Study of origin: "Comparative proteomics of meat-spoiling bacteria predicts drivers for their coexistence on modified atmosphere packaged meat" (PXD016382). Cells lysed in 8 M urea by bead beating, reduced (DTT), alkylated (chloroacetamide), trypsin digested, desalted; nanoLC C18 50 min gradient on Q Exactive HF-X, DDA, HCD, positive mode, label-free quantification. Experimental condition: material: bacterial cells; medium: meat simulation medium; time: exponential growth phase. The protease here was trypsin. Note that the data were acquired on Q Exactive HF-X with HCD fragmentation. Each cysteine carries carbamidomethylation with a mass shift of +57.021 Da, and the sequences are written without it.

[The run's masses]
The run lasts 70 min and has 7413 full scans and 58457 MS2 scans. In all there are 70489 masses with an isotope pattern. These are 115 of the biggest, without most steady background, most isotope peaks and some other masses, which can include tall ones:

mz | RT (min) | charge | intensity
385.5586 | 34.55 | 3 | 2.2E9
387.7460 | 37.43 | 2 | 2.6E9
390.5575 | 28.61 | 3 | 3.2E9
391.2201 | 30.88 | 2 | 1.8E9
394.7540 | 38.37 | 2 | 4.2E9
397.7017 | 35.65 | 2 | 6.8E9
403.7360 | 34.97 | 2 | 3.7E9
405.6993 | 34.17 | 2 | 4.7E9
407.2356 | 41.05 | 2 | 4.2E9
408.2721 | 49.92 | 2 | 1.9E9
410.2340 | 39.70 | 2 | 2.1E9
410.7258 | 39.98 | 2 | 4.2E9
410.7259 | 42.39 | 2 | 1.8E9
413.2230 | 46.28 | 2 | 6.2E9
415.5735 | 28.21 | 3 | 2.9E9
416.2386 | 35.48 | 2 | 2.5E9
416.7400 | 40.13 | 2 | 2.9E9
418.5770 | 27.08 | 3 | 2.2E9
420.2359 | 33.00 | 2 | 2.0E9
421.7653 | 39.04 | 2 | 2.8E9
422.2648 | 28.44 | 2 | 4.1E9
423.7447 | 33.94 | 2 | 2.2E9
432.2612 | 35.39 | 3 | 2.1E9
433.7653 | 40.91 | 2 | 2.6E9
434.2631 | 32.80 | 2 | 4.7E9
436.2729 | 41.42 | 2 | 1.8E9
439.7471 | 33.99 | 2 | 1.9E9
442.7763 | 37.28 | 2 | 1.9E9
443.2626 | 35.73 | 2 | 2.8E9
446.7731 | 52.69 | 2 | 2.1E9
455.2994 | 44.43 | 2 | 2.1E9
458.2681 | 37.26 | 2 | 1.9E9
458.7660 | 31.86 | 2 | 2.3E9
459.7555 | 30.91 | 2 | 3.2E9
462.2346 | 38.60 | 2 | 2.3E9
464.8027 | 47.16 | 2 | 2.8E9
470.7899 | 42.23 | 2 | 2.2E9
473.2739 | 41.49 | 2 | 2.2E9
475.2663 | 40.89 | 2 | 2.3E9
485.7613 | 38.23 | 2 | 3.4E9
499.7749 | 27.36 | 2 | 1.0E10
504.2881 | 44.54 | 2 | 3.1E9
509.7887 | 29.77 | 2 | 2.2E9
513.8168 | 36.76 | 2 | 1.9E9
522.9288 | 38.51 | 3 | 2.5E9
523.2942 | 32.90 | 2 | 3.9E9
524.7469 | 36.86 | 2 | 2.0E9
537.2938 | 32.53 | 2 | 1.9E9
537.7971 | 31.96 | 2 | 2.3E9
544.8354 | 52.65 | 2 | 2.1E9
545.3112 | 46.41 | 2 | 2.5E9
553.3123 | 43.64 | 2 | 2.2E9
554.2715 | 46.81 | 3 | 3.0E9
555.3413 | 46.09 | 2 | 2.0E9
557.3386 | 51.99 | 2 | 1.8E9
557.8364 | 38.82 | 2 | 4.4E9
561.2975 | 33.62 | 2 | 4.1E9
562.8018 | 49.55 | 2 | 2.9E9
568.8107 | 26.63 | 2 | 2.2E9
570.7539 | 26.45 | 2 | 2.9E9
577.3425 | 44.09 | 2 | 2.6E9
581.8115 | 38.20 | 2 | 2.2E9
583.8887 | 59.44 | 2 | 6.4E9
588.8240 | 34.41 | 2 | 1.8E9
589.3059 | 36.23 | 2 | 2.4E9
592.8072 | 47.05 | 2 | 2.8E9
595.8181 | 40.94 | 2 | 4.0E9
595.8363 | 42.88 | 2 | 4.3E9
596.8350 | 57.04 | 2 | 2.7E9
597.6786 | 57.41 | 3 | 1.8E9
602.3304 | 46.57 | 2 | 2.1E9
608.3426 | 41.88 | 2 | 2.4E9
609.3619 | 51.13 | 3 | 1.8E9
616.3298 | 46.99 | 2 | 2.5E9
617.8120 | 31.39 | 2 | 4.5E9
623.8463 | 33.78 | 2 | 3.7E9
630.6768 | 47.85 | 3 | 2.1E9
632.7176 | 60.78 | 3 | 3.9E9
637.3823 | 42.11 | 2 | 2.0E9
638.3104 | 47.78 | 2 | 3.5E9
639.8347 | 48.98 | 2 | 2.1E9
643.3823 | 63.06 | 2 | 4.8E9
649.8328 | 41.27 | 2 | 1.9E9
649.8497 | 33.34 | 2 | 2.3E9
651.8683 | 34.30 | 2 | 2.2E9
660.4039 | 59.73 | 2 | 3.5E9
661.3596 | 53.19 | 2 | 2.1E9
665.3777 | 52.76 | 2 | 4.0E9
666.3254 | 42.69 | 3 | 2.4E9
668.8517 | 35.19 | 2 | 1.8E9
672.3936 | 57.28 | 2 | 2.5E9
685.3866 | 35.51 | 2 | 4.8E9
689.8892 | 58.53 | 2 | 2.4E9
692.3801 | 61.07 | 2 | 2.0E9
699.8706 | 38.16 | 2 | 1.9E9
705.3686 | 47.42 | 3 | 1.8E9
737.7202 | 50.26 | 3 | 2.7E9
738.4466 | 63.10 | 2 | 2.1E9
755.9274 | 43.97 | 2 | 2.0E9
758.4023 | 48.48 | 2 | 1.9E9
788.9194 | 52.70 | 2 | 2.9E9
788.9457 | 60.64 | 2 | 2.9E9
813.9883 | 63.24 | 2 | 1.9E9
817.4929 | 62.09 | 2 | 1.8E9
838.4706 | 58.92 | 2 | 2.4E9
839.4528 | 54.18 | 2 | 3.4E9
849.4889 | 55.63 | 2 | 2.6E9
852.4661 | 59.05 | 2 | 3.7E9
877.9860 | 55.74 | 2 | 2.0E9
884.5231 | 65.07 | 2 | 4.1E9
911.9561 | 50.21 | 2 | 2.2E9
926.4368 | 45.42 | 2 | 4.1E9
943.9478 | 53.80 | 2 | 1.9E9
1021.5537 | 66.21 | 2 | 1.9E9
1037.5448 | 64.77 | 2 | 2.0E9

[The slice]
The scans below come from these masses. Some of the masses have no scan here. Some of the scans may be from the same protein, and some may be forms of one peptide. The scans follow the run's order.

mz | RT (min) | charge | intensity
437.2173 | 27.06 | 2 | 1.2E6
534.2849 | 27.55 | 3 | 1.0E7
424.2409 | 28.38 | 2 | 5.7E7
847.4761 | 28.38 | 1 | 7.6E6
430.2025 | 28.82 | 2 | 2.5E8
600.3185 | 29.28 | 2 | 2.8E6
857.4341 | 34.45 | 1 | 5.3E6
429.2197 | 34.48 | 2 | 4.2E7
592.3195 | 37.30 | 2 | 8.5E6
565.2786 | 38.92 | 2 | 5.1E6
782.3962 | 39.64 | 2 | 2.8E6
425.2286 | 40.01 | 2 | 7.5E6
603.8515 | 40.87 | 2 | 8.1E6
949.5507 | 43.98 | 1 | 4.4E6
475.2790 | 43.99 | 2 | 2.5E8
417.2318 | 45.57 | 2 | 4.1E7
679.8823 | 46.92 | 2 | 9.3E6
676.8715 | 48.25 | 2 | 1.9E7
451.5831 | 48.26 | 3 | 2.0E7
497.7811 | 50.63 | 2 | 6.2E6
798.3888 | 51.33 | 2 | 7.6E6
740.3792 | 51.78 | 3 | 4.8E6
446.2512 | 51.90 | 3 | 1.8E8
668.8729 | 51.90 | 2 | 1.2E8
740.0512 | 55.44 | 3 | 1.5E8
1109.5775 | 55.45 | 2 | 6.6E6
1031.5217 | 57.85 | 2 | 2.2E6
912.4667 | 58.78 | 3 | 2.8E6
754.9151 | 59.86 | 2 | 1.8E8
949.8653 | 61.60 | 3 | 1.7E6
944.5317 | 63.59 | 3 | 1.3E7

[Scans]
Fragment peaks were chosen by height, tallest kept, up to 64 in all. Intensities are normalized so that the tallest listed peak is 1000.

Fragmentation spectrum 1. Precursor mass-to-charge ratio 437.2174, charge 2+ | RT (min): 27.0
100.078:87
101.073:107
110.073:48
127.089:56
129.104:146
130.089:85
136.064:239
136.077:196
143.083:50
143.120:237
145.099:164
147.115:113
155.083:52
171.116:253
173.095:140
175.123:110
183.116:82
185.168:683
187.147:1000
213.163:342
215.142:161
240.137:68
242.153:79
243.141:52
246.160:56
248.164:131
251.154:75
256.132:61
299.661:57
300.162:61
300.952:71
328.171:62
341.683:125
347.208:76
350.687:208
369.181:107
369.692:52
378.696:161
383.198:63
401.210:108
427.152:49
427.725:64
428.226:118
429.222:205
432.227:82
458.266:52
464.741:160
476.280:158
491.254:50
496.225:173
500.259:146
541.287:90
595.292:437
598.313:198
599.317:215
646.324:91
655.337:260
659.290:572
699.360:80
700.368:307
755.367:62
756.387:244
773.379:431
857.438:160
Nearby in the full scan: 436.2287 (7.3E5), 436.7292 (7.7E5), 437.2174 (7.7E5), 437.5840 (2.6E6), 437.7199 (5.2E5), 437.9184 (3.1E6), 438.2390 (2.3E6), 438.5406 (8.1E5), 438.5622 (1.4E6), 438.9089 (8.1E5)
Possible sequences:
1. TLYSM[+15.9949]SR (85%)
2. something unlisted (15%)
Protein: Putative leucine permease (BTBSAS_220019, A0A2X0S0A2)
What each peak is: 136.077 [Imm-Y], 187.147 [a2], 215.142 [b2], 496.225 [y4], 659.290 [y5]

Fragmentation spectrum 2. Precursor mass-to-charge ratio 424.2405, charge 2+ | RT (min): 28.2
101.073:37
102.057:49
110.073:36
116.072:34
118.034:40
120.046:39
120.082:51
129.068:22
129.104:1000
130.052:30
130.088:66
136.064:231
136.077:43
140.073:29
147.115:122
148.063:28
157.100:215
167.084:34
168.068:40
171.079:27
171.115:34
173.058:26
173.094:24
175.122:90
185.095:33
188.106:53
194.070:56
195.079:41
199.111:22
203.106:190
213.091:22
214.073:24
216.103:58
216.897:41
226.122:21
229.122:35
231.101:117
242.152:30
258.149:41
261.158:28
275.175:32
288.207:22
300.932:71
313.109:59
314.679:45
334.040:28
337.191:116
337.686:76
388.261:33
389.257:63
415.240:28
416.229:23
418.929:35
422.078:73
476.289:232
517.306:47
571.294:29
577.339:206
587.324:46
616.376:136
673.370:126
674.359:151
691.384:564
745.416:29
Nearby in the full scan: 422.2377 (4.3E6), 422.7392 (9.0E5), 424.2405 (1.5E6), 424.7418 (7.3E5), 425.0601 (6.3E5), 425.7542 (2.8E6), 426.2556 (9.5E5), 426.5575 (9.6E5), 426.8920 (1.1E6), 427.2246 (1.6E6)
Possible sequences:
1. GVNTSTLR (95%)
Protein: Adenylosuccinate synthetase (purA, A0A1D2LGJ9)
What each peak is: 129.104 [a2], 157.100 [b2], 175.122 [y1], 188.106 [int. NT-CO], 216.103 [int. NT], 288.207 [y2], 337.191 [y6-H2O^2+], 337.686 [y6-NH3^2+], 389.257 [y3], 415.240 [p-H2O^2+], 476.289 [y4], 577.339 [y5], 673.370 [y6-H2O], 674.359 [y6-NH3], 691.384 [y6]
Likely co-fragmented peptide: TEVEIQK, 2+, precursor 423.73. Ions: 147.115 [y1], 231.101 [b2], 275.175 [y2], 388.261 [y3], 517.306 [y4], 616.376 [y5], 745.416 [y6]

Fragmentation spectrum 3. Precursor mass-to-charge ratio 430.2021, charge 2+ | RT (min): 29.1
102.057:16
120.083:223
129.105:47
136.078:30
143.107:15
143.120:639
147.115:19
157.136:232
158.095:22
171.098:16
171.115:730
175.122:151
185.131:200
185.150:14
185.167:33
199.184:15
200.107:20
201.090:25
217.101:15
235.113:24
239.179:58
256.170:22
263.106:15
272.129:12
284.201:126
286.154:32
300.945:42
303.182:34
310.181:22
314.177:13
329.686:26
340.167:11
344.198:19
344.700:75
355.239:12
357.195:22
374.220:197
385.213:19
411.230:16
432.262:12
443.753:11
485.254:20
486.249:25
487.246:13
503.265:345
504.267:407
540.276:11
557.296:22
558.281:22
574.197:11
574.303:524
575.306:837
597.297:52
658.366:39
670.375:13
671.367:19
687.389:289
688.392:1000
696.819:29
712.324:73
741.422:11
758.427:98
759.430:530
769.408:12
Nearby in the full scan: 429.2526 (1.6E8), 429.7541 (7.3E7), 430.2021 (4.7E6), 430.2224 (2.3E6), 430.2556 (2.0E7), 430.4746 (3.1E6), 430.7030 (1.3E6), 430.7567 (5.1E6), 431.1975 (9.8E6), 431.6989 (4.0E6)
Possible sequences:
1. FDGETYK (90%)
Protein: Adenylosuccinate synthetase (purA, A0A1D2LGJ9)
What each peak is: 102.057 [Imm-E], 120.083 [Imm-F], 129.105 [y1-H2O], 136.078 [Imm-Y], 147.115 [y1], 235.113 [a2], 263.106 [b2], 310.181 [y2], 411.230 [y3], 540.276 [y4], 597.297 [y5], 712.324 [y6]
Likely co-fragmented peptide: VALAEAQR, 2+, precursor 429.25. Ions: 171.115 [b2], 175.122 [y1], 284.201 [b3], 303.182 [y2], 355.239 [b4], 374.220 [y3], 503.265 [y4], 574.303 [y5], 687.389 [y6], 758.427 [y7]

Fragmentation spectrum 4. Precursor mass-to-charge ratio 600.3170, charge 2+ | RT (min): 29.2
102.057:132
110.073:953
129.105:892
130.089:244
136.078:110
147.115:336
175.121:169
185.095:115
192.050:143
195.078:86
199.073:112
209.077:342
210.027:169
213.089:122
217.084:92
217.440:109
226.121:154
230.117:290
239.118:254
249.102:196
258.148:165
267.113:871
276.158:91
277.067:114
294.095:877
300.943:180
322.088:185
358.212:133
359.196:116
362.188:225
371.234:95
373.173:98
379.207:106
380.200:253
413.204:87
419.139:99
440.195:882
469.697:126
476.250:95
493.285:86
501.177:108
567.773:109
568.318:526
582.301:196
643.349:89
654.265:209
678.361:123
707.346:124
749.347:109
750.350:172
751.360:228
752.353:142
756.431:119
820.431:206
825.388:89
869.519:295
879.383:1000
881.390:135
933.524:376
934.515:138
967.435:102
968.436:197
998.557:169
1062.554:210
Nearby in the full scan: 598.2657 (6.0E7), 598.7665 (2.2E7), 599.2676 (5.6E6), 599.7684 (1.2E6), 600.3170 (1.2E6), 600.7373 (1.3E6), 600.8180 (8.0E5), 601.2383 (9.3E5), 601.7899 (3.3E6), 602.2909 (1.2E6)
Possible sequences:
1. HEIIANM[+15.9949]VEK (99%)
Protein: Efflux transporter (yxkD, A0A1D2KND6)
What each peak is: 102.057 [Imm-E], 110.073 [Imm-H], 129.105 [y1-H2O], 130.089 [y1-NH3], 147.115 [y1], 239.118 [a2], 249.102 [b2-H2O], 258.148 [y2-H2O], 267.113 [b2], 276.158 [y2], 362.188 [b3-H2O], 380.200 [b3], 413.204 [b7^2+], 493.285 [b4], 568.318 [p-CH4SO^2+], 643.349 [y6-CH4SO], 678.361 [b6], 707.346 [y6], 756.431 [y7-CH4SO], 820.431 [y7], 825.388 [b7], 869.519 [y8-CH4SO], 933.524 [y8], 998.557 [y9-CH4SO], 1062.554 [y9]

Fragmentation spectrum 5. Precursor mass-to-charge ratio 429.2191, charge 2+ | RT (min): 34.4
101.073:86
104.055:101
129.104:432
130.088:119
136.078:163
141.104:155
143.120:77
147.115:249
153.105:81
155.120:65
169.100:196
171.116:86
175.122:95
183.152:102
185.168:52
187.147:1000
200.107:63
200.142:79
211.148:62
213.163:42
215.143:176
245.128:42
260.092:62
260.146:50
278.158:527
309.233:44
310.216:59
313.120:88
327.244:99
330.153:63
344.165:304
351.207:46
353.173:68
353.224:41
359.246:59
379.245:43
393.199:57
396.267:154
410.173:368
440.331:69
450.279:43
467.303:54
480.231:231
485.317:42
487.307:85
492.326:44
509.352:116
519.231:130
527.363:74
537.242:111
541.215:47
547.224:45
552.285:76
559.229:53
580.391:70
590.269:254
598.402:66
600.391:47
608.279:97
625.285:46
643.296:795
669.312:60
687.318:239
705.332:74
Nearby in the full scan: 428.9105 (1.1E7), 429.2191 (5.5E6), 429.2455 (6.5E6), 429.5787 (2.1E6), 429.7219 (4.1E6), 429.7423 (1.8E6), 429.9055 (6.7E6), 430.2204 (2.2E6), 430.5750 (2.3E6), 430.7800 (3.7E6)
Compared with scan 1, this peptide measures about 16.00 Da lighter. Recurring here: scan 1's b2. Shifted by that mass: scan 1's y4 to 480.231, y5 to 643.296.
Possible sequences:
1. TLYSMSR (95%)
Protein: Putative leucine permease (BTBSAS_220019, A0A2X0S0A2)
What each peak is: 104.055 [Imm-M], 136.078 [Imm-Y], 175.122 [y1], 187.147 [a2], 215.143 [b2], 245.128 [y2-NH3], 393.199 [y3], 480.231 [y4], 625.285 [y5-H2O], 643.296 [y5]

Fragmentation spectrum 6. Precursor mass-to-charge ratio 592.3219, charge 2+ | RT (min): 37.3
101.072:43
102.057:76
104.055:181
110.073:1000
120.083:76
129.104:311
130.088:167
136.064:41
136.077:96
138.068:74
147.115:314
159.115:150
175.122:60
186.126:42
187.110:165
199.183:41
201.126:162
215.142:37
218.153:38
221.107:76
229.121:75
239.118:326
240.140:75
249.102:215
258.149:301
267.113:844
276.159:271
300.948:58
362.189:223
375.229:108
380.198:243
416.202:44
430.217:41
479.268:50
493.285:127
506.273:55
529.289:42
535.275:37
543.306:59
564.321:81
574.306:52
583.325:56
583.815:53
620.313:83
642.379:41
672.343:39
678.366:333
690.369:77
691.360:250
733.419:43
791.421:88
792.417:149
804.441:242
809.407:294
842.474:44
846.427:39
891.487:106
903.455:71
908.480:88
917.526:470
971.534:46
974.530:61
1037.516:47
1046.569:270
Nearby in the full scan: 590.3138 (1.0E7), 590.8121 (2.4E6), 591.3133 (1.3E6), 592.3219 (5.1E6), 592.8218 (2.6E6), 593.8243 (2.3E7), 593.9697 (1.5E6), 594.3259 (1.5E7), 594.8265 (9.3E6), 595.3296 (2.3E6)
Against scan 4, the neutral mass is about 15.99 Da lighter. Shared peaks include scan 4's b2, b3, b4, b6, y1 and y2. Shifted by that mass: that scan's b7 to 809.407, y6 to 691.360, y7 to 804.441, y8 to 917.526, y9 to 1046.569.
Possible sequences:
1. HEIIANMVEK (99%)
Protein: Efflux transporter (yxkD, A0A1D2KND6)
What each peak is: 102.057 [Imm-E], 104.055 [Imm-M], 110.073 [Imm-H], 129.104 [y1-H2O], 130.088 [y1-NH3], 147.115 [y1], 201.126 [int. VE-CO], 229.121 [int. VE], 239.118 [a2], 249.102 [b2-H2O], 258.149 [y2-H2O], 267.113 [b2], 276.159 [y2], 362.189 [b3-H2O], 375.229 [y3], 380.198 [b3], 416.202 [int. ANMV], 430.217 [int. IANM], 493.285 [b4], 506.273 [y4], 564.321 [b5], 620.313 [y5], 678.366 [b6], 691.360 [y6], 804.441 [y7], 809.407 [b7], 908.480 [b8], 917.526 [y8], 1037.516 [b9], 1046.569 [y9]

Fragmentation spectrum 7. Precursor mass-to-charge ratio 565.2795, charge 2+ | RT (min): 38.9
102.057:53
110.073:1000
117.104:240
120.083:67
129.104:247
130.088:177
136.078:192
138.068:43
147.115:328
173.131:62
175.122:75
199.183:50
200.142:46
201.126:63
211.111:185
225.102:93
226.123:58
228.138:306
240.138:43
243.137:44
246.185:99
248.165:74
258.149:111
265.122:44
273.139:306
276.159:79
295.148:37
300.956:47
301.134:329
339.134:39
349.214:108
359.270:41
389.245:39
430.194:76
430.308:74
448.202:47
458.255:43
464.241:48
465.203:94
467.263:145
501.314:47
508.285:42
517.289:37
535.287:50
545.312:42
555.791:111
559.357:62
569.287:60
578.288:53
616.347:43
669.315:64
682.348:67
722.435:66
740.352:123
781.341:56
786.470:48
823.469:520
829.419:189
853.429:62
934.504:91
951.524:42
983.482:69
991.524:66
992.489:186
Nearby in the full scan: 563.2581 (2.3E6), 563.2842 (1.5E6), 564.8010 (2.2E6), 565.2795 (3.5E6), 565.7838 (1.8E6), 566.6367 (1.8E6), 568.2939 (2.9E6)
Possible sequences:
1. HYFFADTTK (99%)
Protein: SAM-dependent methyltransferase (CNY62_08120, A0A1D2LX68)
What each peak is: 110.073 [Imm-H], 120.083 [Imm-F], 129.104 [y1-H2O], 130.088 [y1-NH3], 136.078 [Imm-Y], 147.115 [y1], 248.165 [y2], 273.139 [a2], 295.148 [int. FF], 301.134 [b2], 349.214 [y3], 430.194 [b3-H2O], 448.202 [b3], 464.241 [y4], 535.287 [y5], 682.348 [y6], 781.341 [b6], 829.419 [y7], 992.489 [y8]
Likely co-fragmented peptide: HSEMLAAIEK, 2+, precursor 564.80. Ions: 225.102 [b2], 276.159 [y2], 389.245 [y3], 669.315 [b6], 740.352 [b7], 853.429 [b8], 991.524 [y9]

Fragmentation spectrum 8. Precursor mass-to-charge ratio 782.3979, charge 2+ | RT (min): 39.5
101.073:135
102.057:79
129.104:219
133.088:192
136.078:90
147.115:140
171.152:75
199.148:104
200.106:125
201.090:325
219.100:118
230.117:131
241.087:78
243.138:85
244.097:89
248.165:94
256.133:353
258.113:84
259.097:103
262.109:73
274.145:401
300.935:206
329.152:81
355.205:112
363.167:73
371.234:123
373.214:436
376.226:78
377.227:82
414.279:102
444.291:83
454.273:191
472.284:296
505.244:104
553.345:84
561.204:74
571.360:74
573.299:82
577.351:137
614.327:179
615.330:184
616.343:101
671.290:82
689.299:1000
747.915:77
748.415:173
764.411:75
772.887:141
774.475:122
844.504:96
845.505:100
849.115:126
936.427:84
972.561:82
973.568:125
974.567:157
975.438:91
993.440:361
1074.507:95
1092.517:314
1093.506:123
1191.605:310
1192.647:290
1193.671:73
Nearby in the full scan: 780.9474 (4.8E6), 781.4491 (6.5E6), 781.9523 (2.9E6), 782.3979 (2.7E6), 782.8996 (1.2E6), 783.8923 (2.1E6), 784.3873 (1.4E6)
Possible sequences:
1. SSVVVVGTQW[+15.9949]GDEGK (35%)
2. something unlisted (65%)
Protein: Adenylosuccinate synthetase (purA, A0A1D2LGJ9), if the peptide is right
What each peak is: 101.073 [Imm-Q], 102.057 [Imm-E], 129.104 [y1-H2O], 147.115 [y1], 256.133 [b3-H2O], 274.145 [b3], 355.205 [b4-H2O], 373.214 [b4], 444.291 [a5], 454.273 [b5-H2O], 472.284 [b5], 553.345 [b6-H2O], 571.360 [b6], 689.299 [y6-H2O], 936.427 [y8], 975.438 [y9-H2O], 993.440 [y9], 1074.507 [y10-H2O], 1092.517 [y10]

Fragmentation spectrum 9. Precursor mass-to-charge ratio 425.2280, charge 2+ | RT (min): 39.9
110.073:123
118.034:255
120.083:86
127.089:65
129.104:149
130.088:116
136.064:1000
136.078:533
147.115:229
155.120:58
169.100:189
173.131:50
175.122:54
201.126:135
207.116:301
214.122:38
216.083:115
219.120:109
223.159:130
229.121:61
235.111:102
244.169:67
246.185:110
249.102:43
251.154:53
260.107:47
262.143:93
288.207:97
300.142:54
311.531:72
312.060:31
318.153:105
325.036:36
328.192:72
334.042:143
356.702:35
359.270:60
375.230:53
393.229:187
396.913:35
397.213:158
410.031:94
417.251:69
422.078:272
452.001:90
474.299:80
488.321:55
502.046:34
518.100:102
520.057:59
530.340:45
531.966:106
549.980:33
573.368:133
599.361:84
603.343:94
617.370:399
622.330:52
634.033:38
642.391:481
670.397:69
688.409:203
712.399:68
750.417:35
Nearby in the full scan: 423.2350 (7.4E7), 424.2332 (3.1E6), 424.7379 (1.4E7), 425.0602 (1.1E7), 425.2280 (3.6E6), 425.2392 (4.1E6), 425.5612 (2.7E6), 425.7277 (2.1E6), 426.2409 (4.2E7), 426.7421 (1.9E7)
Possible sequences:
1. M[+15.9949]VDLLDK (85%)
2. something unlisted (15%)
Protein: Adenylosuccinate synthetase (purA, A0A1D2LGJ9)
What each peak is: 130.088 [y1-NH3], 147.115 [y1], 219.120 [a2], 262.143 [y2], 375.230 [y3], 603.343 [y5]

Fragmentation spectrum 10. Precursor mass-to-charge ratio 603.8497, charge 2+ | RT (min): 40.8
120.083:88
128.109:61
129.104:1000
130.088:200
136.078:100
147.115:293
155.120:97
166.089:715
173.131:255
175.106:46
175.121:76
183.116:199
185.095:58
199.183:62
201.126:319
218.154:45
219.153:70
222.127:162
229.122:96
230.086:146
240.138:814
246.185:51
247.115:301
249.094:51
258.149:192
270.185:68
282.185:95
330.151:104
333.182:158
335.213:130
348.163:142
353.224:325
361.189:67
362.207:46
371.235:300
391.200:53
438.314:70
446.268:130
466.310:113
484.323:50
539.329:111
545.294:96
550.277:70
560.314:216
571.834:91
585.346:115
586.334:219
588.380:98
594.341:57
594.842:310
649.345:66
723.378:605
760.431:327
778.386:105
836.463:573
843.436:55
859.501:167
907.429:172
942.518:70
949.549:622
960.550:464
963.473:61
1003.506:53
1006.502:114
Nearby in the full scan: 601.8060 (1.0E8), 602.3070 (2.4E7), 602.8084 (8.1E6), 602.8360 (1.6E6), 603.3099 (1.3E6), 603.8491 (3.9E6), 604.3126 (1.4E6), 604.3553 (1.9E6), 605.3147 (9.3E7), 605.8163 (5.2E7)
Possible sequences:
1. EKLLYNLGEK (99%)
Protein: Adenylosuccinate synthetase (purA, A0A1D2LGJ9)
What each peak is: 129.104 [y1-H2O], 130.088 [y1-NH3], 136.078 [Imm-Y], 147.115 [y1], 240.138 [b2-H2O], 258.149 [b2], 333.182 [y3], 353.224 [b3-H2O], 371.235 [b3], 446.268 [y4], 466.310 [b4-H2O], 484.323 [b4], 539.329 [y9^2+], 560.314 [y5], 594.842 [p-H2O^2+], 723.378 [y6], 836.463 [y7], 949.549 [y8]
Likely co-fragmented peptide: VM[+15.9949]TVGDTQLVK, 2+, precursor 603.83. Ions: 246.185 [y2], 247.115 [b2], 348.163 [b3], 588.380 [y5], 760.431 [y7], 859.501 [y8], 960.550 [y9]

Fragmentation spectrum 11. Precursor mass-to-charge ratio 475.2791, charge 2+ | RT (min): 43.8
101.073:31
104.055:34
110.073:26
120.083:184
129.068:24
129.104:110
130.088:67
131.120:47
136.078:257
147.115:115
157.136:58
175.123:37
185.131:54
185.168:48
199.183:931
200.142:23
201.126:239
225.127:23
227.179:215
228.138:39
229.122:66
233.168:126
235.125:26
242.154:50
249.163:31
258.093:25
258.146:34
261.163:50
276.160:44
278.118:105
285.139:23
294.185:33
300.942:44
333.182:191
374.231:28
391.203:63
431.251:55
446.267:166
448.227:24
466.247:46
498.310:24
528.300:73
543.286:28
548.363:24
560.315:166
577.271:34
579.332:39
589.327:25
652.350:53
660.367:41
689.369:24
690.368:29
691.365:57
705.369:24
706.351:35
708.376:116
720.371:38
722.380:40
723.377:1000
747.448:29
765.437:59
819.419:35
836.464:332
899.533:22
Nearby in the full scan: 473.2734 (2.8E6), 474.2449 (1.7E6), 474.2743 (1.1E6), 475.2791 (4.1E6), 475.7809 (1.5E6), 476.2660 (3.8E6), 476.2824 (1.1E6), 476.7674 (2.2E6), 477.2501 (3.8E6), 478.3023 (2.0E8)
Relative to scan 10, the neutral mass is about 257.14 Da lighter. The peaks in common include scan 10's y1, y3, y4, y5, y6 and y7. Moved by the same mass: scan 10's b4 to 227.179 (b2 here).
Possible sequences:
1. LLYNLGEK (98%)
Protein: Adenylosuccinate synthetase (purA, A0A1D2LGJ9)
What each peak is: 129.104 [y1-H2O], 130.088 [y1-NH3], 136.078 [Imm-Y], 147.115 [y1], 199.183 [a2], 200.142 [int. NL-CO], 227.179 [b2], 228.138 [int. NL], 258.146 [y2-H2O], 276.160 [y2], 278.118 [int. YN], 333.182 [y3], 391.203 [int. LYN], 446.267 [y4], 448.227 [int. YNLG], 543.286 [y5-NH3], 560.315 [y5], 705.369 [y6-H2O], 706.351 [y6-NH3], 723.377 [y6], 836.464 [y7]

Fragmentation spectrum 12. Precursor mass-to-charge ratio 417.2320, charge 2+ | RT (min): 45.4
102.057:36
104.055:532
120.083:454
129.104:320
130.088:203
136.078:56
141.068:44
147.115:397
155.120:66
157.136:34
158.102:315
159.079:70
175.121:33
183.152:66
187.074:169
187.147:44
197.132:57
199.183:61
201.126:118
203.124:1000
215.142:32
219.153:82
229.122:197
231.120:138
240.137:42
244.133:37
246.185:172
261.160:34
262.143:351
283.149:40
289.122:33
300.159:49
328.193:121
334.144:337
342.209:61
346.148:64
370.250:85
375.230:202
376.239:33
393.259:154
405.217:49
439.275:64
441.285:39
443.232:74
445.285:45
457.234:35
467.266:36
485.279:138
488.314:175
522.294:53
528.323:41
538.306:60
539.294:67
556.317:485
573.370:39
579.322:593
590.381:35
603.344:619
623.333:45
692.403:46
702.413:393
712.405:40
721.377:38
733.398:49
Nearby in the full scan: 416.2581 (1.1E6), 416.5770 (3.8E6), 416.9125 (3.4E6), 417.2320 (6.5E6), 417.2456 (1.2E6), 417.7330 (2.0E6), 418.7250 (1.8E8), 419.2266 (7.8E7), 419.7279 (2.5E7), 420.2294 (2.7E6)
Compared with scan 9, this peptide measures about 15.99 Da lighter. The peaks in common include scan 9's y1, y2, y3 and y5.
Possible sequences:
1. MVDLLDK (99%)
Protein: Adenylosuccinate synthetase (purA, A0A1D2LGJ9)
What each peak is: 104.055 [Imm-M], 129.104 [y1-H2O], 130.088 [y1-NH3], 147.115 [y1], 201.126 [int. DL-CO], 203.124 [a2], 229.122 [int. DL], 231.120 [b2], 244.133 [y2-H2O], 262.143 [y2], 328.193 [int. VDL], 342.209 [int. DLL], 346.148 [b3], 375.230 [y3], 457.234 [int. DLLD], 488.314 [y4], 603.344 [y5], 702.413 [y6]
Likely co-fragmented peptide: KQIDALGEFVK, 3+, precursor 416.58. Ions: 246.185 [y2], 370.250 [b3], 485.279 [b4], 556.317 [b5], 579.322 [y5], 692.403 [y6]

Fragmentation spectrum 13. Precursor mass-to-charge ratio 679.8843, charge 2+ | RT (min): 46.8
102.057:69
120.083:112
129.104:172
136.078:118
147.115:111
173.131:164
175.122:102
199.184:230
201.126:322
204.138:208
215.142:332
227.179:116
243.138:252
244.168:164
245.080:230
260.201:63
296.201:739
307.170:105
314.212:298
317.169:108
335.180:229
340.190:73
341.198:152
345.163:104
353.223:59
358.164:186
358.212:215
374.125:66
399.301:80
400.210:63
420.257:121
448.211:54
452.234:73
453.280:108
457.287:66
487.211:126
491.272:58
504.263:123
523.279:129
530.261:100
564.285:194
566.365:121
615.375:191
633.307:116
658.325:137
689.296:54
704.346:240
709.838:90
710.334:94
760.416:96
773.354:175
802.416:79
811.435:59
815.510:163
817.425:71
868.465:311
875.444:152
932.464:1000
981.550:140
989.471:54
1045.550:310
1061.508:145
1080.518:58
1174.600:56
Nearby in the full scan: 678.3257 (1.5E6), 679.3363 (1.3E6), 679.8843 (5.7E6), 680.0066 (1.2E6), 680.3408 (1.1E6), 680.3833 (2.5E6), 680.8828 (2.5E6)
Possible sequences:
1. LSIIGN[+0.9840]GM[+15.9949]VVNPK (99%)
Protein: Adenylosuccinate synthetase (purA, A0A1D2LGJ9)
What each peak is: 129.104 [y1-H2O], 147.115 [y1], 173.131 [a2], 201.126 [b2], 244.168 [y2], 296.201 [b3-H2O], 314.212 [b3], 358.212 [y3], 457.287 [y4], 523.279 [y10^2+], 760.416 [y7], 868.465 [y9-CH4SO], 875.444 [y8], 932.464 [y9], 981.550 [y10-CH4SO], 1045.550 [y10]

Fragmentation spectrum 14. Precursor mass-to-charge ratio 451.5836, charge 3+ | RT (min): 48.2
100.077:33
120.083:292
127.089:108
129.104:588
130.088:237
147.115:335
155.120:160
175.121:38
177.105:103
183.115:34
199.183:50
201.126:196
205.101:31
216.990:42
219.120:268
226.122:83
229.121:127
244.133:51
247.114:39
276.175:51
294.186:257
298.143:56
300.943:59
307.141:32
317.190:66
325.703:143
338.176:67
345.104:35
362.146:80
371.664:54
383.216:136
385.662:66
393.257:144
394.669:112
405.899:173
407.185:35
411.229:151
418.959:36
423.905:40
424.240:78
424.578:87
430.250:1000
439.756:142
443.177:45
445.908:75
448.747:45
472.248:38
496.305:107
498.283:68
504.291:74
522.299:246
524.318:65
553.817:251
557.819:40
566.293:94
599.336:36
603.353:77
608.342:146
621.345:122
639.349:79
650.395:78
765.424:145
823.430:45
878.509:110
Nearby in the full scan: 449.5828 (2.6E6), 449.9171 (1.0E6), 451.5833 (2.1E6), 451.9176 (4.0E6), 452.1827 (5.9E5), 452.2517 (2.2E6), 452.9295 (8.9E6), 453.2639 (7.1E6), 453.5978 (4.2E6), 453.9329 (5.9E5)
Against scan 9, the neutral mass is about 503.29 Da heavier. Shared peaks include scan 9's y1. Moved by the same mass: scan 9's y2 to 765.424 (y6 here), y3 to 878.509 (y7 here).
Possible sequences:
1. M[+15.9949]VDLLDKEVFK (99%)
Protein: Adenylosuccinate synthetase (purA, A0A1D2LGJ9)
What each peak is: 120.083 [Imm-F], 129.104 [y1-H2O], 130.088 [y1-NH3], 147.115 [y1], 183.115 [b2-CH4SO], 201.126 [int. DL-CO], 219.120 [a2], 229.121 [int. DL], 244.133 [int. DK], 247.114 [b2], 276.175 [y2-H2O], 294.186 [y2], 298.143 [b3-CH4SO], 317.190 [y5-NH3^2+], 325.703 [y5^2+], 362.146 [b3], 383.216 [y6^2+], 393.257 [y3], 411.229 [b4-CH4SO], 430.250 [p-CH4SO^3+], 439.756 [y7^2+], 445.908 [p-NH3^3+], 472.248 [int. DKEV], 496.305 [y8^2+], 504.291 [y4-H2O], 522.299 [y4], 524.318 [b5-CH4SO], 553.817 [y9^2+], 603.353 [y10^2+], 650.395 [y5], 765.424 [y6], 878.509 [y7]

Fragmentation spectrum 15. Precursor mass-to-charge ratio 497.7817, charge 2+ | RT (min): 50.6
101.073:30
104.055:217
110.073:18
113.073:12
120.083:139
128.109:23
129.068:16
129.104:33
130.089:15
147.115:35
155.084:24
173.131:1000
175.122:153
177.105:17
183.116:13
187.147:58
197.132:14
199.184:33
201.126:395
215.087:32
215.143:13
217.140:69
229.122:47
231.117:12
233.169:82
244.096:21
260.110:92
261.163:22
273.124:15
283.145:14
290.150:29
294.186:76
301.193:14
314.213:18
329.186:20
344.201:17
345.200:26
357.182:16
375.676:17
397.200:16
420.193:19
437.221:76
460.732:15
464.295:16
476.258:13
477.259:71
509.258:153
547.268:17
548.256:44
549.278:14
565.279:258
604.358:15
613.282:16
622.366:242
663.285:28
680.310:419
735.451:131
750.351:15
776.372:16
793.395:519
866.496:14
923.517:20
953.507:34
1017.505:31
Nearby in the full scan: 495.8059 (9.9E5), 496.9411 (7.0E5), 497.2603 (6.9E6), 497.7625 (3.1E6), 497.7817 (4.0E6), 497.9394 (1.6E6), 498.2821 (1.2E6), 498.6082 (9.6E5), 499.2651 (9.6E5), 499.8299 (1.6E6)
Possible sequences:
1. AGMIGTGIFK (99%)
Protein: Putative leucine permease (BTBSAS_220019, A0A2X0S0A2)
What each peak is: 101.073 [a2], 104.055 [Imm-M], 120.083 [Imm-F], 129.068 [b2], 129.104 [y1-H2O], 130.089 [y1-NH3], 147.115 [y1], 260.110 [b3], 294.186 [y2], 329.186 [int. IGTG], 464.295 [y4], 604.358 [y6-H2O], 622.366 [y6], 735.451 [y7], 866.496 [y8], 923.517 [y9]

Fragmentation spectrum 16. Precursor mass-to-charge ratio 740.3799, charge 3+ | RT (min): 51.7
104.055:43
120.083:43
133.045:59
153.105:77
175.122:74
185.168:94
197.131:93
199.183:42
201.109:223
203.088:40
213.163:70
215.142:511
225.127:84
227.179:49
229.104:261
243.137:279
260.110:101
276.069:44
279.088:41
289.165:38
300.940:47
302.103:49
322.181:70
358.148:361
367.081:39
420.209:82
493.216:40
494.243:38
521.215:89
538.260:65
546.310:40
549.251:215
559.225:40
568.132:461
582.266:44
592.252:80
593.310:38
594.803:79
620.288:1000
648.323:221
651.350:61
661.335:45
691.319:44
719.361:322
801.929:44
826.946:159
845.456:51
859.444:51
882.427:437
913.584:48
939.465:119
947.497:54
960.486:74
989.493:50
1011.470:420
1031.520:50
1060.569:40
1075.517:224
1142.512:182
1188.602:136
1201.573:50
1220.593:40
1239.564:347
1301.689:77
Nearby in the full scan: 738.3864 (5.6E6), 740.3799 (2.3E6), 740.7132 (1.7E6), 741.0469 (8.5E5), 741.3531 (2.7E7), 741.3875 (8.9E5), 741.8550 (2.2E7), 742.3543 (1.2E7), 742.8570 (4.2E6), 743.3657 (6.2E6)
Possible sequences:
1. ELVCDTSIILN[+0.9840]DALDENKR (99%)
Protein: Adenylosuccinate synthetase (purA, A0A1D2LGJ9)
What each peak is: 133.045 [Imm-C(cam)], 175.122 [y1], 215.142 [a2], 225.127 [b2-H2O], 243.137 [b2], 302.103 [int. N[+0.9840]DA], 538.260 [y9^2+], 546.310 [y4], 594.803 [y10^2+], 651.350 [y11^2+], 661.335 [y5], 801.929 [y14^2+], 845.456 [y7], 859.444 [y15^2+], 939.465 [y16^2+], 960.486 [y8], 1031.520 [b9], 1075.517 [y9], 1188.602 [y10], 1301.689 [y11]

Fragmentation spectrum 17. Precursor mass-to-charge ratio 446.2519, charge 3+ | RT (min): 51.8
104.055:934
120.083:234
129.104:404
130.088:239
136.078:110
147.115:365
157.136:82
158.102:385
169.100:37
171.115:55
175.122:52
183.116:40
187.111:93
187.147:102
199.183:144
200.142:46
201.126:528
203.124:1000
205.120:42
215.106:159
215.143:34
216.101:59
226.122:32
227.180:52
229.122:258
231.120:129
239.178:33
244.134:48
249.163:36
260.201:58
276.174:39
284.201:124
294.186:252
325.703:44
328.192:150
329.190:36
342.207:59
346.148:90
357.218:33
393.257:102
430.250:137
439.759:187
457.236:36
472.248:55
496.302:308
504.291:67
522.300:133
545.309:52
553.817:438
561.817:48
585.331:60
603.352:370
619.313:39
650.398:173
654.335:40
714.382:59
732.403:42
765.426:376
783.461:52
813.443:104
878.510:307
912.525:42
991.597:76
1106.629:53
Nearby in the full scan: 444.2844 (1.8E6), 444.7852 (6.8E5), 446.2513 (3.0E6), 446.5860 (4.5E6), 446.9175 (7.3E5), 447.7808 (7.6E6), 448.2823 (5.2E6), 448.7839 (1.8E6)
Against scan 14, this peptide measures about 16.00 Da lighter. Recurring here: that scan's y5, y5^2+, y6, y7, y7^2+, y8^2+, y9^2+ and y10^2+. Shifted by that mass: that scan's b2 to 231.120, b3 to 346.148.
Possible sequences:
1. MVDLLDKEVFK (99%)
Protein: Adenylosuccinate synthetase (purA, A0A1D2LGJ9)
What each peak is: 104.055 [Imm-M], 120.083 [Imm-F], 129.104 [y1-H2O], 130.088 [y1-NH3], 147.115 [y1], 187.111 [int. VD-CO], 199.183 [int. LL-CO], 201.126 [int. DL-CO], 203.124 [a2], 215.106 [int. VD], 227.180 [int. LL], 229.122 [int. DL], 231.120 [b2], 244.134 [int. DK], 276.174 [y2-H2O], 294.186 [y2], 325.703 [y5^2+], 328.192 [int. VDL], 342.207 [int. DLL], 346.148 [b3], 357.218 [int. LDK], 393.257 [y3], 439.759 [y7^2+], 457.236 [int. DLLD], 472.248 [int. DKEV], 496.302 [y8^2+], 504.291 [y4-H2O], 522.300 [y4], 545.309 [y9-NH3^2+], 553.817 [y9^2+], 603.352 [y10^2+], 650.398 [y5], 765.426 [y6], 878.510 [y7], 991.597 [y8], 1106.629 [y9]

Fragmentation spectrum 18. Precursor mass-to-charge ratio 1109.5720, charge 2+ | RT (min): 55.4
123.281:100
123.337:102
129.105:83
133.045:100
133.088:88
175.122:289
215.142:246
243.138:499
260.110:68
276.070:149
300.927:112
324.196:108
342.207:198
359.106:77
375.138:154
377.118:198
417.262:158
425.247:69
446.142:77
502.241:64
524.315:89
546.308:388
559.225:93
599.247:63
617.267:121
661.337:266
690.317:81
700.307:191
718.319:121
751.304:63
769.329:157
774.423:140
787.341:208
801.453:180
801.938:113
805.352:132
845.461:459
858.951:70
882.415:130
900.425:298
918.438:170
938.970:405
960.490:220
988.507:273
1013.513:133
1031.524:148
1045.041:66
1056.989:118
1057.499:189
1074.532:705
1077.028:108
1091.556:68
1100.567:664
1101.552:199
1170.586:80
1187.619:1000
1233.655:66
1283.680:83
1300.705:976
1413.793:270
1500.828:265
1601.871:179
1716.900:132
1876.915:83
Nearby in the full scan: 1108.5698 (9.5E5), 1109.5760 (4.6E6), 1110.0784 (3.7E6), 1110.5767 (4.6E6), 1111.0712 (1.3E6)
Against scan 16, the neutral mass is about 0.99 Da lighter. Recurring here: scan 16's b2, b9, y1, y4, y5, y7 and y8. Moved by the same mass, divided by the ion's charge: that scan's y9 to 1074.532, y10 to 1187.619, y11 to 1300.705, y15^2+ to 858.951, y16^2+ to 938.970.
Possible sequences:
1. ELVCDTSIILNDALDENKR (99%)
Protein: Adenylosuccinate synthetase (purA, A0A1D2LGJ9)
What each peak is: 133.045 [Imm-C(cam)], 175.122 [y1], 215.142 [a2], 243.138 [b2], 260.110 [int. VC], 276.070 [int. CD], 324.196 [b3-H2O], 342.207 [b3], 359.106 [int. CDT-H2O], 375.138 [int. VCD], 377.118 [int. CDT], 417.262 [y3], 502.241 [b4], 546.308 [y4], 617.267 [b5], 661.337 [y5], 700.307 [b6-H2O], 718.319 [b6], 774.423 [y6], 787.341 [b7-H2O], 805.352 [b7], 845.461 [y7], 858.951 [y15^2+], 900.425 [b8-H2O], 918.438 [b8], 938.970 [y16^2+], 960.490 [y8], 988.507 [y17^2+], 1013.513 [b9-H2O], 1031.524 [b9], 1045.041 [y18^2+], 1057.499 [y9-NH3], 1074.532 [y9], 1100.567 [p-H2O^2+], 1170.586 [y10-NH3], 1187.619 [y10], 1283.680 [y11-NH3], 1300.705 [y11], 1413.793 [y12], 1500.828 [y13], 1601.871 [y14], 1716.900 [y15]

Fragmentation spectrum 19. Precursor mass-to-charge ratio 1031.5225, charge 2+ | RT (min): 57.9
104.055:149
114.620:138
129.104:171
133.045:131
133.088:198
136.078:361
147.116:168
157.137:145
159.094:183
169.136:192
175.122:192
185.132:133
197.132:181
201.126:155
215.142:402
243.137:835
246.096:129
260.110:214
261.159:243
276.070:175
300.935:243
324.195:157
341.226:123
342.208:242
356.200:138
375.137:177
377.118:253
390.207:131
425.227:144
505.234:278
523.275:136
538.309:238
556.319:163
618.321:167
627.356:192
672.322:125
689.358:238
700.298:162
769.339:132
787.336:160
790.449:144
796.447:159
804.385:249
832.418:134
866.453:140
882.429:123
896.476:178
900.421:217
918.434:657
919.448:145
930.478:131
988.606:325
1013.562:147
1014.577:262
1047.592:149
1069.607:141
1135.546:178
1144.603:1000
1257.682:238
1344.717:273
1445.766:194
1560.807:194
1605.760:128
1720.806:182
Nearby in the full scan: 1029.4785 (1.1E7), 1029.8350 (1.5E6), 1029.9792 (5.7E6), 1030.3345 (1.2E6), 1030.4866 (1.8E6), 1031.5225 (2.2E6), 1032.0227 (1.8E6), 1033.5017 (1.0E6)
Compared with scan 18, the neutral mass is about 156.10 Da lighter. Recurring here: that scan's b2, b3 and b8. Moved by the same mass: scan 18's y3 to 261.159 (y2 here), y4 to 390.207 (y3 here), y5 to 505.234 (y4 here), y6 to 618.321 (y5 here), y7 to 689.358 (y6 here).
Possible sequences:
1. ELVCDTSIILNDALDENK (99%)
Protein: Adenylosuccinate synthetase (purA, A0A1D2LGJ9)
What each peak is: 129.104 [y1-H2O], 133.045 [Imm-C(cam)], 147.116 [y1], 157.137 [int. AL-CO], 185.132 [int. AL], 201.126 [int. SI], 215.142 [a2], 243.137 [b2], 260.110 [int. VC], 261.159 [y2], 276.070 [int. CD], 324.195 [b3-H2O], 342.208 [b3], 375.137 [int. VCD], 377.118 [int. CDT], 390.207 [y3], 505.234 [y4], 618.321 [y5], 672.322 [y6-NH3], 689.358 [y6], 700.298 [b6-H2O], 787.336 [b7-H2O], 804.385 [y7], 900.421 [b8-H2O], 918.434 [b8], 1144.603 [b10], 1257.682 [y11], 1344.717 [y12], 1445.766 [y13], 1560.807 [y14], 1720.806 [y15]

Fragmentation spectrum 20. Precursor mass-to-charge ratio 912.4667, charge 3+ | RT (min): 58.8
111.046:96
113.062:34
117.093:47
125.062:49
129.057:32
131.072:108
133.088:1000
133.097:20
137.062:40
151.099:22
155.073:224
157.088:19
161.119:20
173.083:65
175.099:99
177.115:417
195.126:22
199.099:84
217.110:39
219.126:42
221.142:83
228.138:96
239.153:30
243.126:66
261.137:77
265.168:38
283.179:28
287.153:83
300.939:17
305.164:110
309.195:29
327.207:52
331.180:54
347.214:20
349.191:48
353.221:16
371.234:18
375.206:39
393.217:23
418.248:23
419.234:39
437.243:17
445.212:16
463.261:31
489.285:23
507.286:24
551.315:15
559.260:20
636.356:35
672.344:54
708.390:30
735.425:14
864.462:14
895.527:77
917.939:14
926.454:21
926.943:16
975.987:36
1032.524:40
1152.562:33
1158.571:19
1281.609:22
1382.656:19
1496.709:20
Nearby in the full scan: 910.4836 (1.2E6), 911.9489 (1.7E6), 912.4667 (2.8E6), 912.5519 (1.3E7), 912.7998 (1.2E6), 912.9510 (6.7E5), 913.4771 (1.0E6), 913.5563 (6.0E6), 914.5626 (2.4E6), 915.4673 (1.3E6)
Possible sequences:
1. QGYLN[-17.0265]LLVQNNATHYDKELFESR (25%)
2. Q[-17.0265]GYLNLLVQNNATHYDKELFESR (10%)
3. something unlisted (65%)
The fragments leave the site open.
Protein: SAM-dependent methyltransferase (CNY62_08120, A0A1D2LX68), if the peptide is right
What each peak is under the best match: 445.212 [b4-NH3], 559.260 [b5], 672.344 [b6], 917.939 [y15-NH3^2+], 975.987 [y16^2+], 1032.524 [y17^2+]

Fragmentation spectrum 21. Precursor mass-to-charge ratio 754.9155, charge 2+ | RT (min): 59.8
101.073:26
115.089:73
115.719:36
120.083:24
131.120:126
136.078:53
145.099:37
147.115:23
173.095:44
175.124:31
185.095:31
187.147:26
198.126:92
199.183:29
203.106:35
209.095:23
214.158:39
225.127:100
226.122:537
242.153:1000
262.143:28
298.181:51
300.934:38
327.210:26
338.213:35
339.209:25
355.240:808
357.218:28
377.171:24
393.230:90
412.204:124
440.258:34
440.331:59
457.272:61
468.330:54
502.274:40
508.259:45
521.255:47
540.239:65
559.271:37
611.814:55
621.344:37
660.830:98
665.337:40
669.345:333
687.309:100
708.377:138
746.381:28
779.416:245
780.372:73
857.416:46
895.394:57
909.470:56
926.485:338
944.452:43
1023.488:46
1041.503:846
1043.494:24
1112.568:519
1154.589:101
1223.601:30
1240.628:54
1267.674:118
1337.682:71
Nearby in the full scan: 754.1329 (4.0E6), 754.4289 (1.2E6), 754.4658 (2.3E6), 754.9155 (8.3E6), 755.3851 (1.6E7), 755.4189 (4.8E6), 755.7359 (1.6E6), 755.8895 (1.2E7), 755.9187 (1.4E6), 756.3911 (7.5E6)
Possible sequences:
1. LQLIPSGIFYDDK (99%)
Protein: Adenylosuccinate synthetase (purA, A0A1D2LGJ9)
What each peak is: 101.073 [Imm-Q], 120.083 [Imm-F], 136.078 [Imm-Y], 147.115 [y1], 185.095 [int. PS], 214.158 [a2], 225.127 [b2-NH3], 242.153 [b2], 262.143 [y2], 298.181 [int. IPS], 338.213 [b3-NH3], 355.240 [b3], 377.171 [y3], 502.274 [int. PSGIF], 521.255 [y9^2+], 540.239 [y4], 665.337 [int. PSGIFY], 687.309 [y5], 857.416 [y7], 944.452 [y8], 1023.488 [y9-H2O], 1041.503 [y9], 1154.589 [y10], 1267.674 [y11]
Likely co-fragmented peptide: ATPQWFASIDAFR, 2+, precursor 755.39. Ions: 173.095 [b2], 393.230 [y3], 508.259 [y4], 621.344 [y5], 708.377 [y6], 779.416 [y7], 926.485 [y8], 1112.568 [y9], 1240.628 [y10], 1337.682 [y11]

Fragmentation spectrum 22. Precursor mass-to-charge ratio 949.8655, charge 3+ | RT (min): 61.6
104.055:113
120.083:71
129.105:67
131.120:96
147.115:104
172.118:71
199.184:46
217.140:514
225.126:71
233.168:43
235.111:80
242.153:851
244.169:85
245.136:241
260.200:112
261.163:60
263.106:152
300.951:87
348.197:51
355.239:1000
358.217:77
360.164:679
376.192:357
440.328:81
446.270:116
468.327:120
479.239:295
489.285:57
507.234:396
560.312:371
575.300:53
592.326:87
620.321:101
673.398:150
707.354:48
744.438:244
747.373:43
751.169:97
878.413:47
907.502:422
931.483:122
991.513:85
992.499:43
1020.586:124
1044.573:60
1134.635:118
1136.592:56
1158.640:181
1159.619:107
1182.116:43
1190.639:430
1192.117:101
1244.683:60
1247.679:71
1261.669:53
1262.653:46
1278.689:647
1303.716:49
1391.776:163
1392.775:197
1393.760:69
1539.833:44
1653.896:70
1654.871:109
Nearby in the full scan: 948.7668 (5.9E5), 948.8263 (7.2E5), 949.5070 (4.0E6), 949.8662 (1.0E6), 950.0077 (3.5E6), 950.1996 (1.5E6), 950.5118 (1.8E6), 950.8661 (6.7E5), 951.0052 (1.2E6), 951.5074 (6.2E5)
Compared with scan 21, this peptide measures about 1338.76 Da heavier. The peaks in common include that scan's b2, b3 and y1. Moved by the same mass, divided by the ion's charge: scan 21's y9^2+ to 1190.639 (y22^2+ here).
Possible sequences:
1. LQLIPSGIFYDDKLSIIGNGM[+15.9949]VVNPK (90%)
Protein: Adenylosuccinate synthetase (purA, A0A1D2LGJ9)
What each peak is: 104.055 [Imm-M], 120.083 [Imm-F], 129.105 [y1-H2O], 147.115 [y1], 225.126 [b2-NH3], 242.153 [b2], 244.169 [y2], 355.239 [b3], 358.217 [y3], 440.328 [a4], 468.327 [b4], 931.483 [y9], 1044.573 [y10], 1158.640 [y22-CH4SO^2+], 1182.116 [y22-NH3^2+], 1190.639 [y22^2+], 1244.683 [y12], 1247.679 [b11], 1303.716 [y24^2+]

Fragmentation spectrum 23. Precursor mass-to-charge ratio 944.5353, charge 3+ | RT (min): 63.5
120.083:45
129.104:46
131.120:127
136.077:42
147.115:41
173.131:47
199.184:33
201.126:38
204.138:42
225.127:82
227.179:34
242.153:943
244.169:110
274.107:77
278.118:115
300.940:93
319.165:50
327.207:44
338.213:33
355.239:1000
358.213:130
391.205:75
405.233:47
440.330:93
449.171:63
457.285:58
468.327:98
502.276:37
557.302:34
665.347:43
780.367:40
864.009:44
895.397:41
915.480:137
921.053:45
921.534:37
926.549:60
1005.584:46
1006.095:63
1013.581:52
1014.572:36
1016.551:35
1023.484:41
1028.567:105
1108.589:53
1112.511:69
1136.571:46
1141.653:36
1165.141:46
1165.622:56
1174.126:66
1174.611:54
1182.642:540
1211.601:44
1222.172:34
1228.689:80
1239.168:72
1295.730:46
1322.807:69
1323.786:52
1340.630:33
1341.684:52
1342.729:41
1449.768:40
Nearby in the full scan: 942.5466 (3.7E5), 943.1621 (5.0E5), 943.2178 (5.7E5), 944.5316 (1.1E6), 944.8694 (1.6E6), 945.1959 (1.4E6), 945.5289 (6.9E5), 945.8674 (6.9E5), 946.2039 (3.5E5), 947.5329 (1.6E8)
Against scan 22, this peptide measures about 15.99 Da lighter. Shared peaks include scan 22's b2, b3, b4, y1, y2 and y3. Moved by the same mass, divided by the ion's charge: that scan's y9 to 915.480, y10 to 1028.567, y12 to 1228.689, y22^2+ to 1182.642, y24^2+ to 1295.730.
Possible sequences:
1. LQLIPSGIFYDDKLSIIGNGMVVNPK (90%)
Protein: Adenylosuccinate synthetase (purA, A0A1D2LGJ9)
What each peak is: 120.083 [Imm-F], 129.104 [y1-H2O], 136.077 [Imm-Y], 147.115 [y1], 173.131 [int. LS-CO], 199.184 [int. LI-CO], 201.126 [int. LS], 225.127 [b2-NH3], 227.179 [int. LI], 242.153 [b2], 244.169 [y2], 338.213 [b3-NH3], 355.239 [b3], 358.213 [y3], 440.330 [a4], 457.285 [y4], 468.327 [b4], 502.276 [int. PSGIF], 915.480 [y9], 1028.567 [y10], 1141.653 [y11], 1174.126 [y22-NH3^2+], 1182.642 [y22^2+], 1228.689 [y12], 1239.168 [y23^2+], 1295.730 [y24^2+]

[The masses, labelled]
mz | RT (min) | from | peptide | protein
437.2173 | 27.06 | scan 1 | TLYSM[+15.9949]SR | Putative leucine permease (A0A2X0S0A2)
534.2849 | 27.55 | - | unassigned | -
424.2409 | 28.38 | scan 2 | GVNTSTLR | purA
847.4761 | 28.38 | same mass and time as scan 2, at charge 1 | GVNTSTLR | purA
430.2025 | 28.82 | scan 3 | FDGETYK | purA
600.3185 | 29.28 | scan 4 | HEIIANM[+15.9949]VEK | yxkD
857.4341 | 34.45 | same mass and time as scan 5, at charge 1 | TLYSMSR | Putative leucine permease (A0A2X0S0A2)
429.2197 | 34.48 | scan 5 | TLYSMSR | Putative leucine permease (A0A2X0S0A2)
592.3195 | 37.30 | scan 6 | HEIIANMVEK | yxkD
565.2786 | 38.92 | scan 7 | HYFFADTTK | SAM-dependent methyltransferase (A0A1D2LX68)
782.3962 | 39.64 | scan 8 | SSVVVVGTQW[+15.9949]GDEGK (only a guess) | purA, if the peptide is right
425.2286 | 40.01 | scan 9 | M[+15.9949]VDLLDK | purA
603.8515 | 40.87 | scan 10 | EKLLYNLGEK | purA
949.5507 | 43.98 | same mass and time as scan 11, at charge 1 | LLYNLGEK | purA
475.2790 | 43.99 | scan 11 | LLYNLGEK | purA
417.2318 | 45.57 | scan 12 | MVDLLDK | purA
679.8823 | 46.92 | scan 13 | LSIIGN[+0.9840]GM[+15.9949]VVNPK | purA
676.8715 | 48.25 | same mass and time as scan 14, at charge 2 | M[+15.9949]VDLLDKEVFK | purA
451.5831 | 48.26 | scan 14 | M[+15.9949]VDLLDKEVFK | purA
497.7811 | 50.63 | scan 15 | AGMIGTGIFK | Putative leucine permease (A0A2X0S0A2)
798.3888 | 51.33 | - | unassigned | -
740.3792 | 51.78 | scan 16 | ELVCDTSIILN[+0.9840]DALDENKR | purA
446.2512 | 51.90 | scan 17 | MVDLLDKEVFK | purA
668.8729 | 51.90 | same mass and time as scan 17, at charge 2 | MVDLLDKEVFK | purA
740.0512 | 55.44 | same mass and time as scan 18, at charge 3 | ELVCDTSIILNDALDENKR | purA
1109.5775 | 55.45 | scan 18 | ELVCDTSIILNDALDENKR | purA
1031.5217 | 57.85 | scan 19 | ELVCDTSIILNDALDENK | purA
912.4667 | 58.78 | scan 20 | QGYLN[-17.0265]LLVQNNATHYDKELFESR (only a guess) | SAM-dependent methyltransferase (A0A1D2LX68), if the peptide is right
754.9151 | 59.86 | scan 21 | LQLIPSGIFYDDK | purA
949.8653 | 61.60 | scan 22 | LQLIPSGIFYDDKLSIIGNGM[+15.9949]VVNPK | purA
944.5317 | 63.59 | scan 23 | LQLIPSGIFYDDKLSIIGNGMVVNPK | purA

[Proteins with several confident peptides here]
- Scans 1, 5 and 15: 2 peptides of Putative leucine permease (BTBSAS_220019, A0A2X0S0A2). These scans cover residues 25-34 and 308-314 of its 450 residues.
- Scans 2, 3, 9, 10, 11, 12, 13, 14, 16, 17, 18, 19, 21, 22 and 23: 11 peptides of Adenylosuccinate synthetase (purA, A0A1D2LGJ9). These scans cover residues 45-77, 90-97, 147-167 and 198-216 of its 429 residues. Scan 8 may belong here too.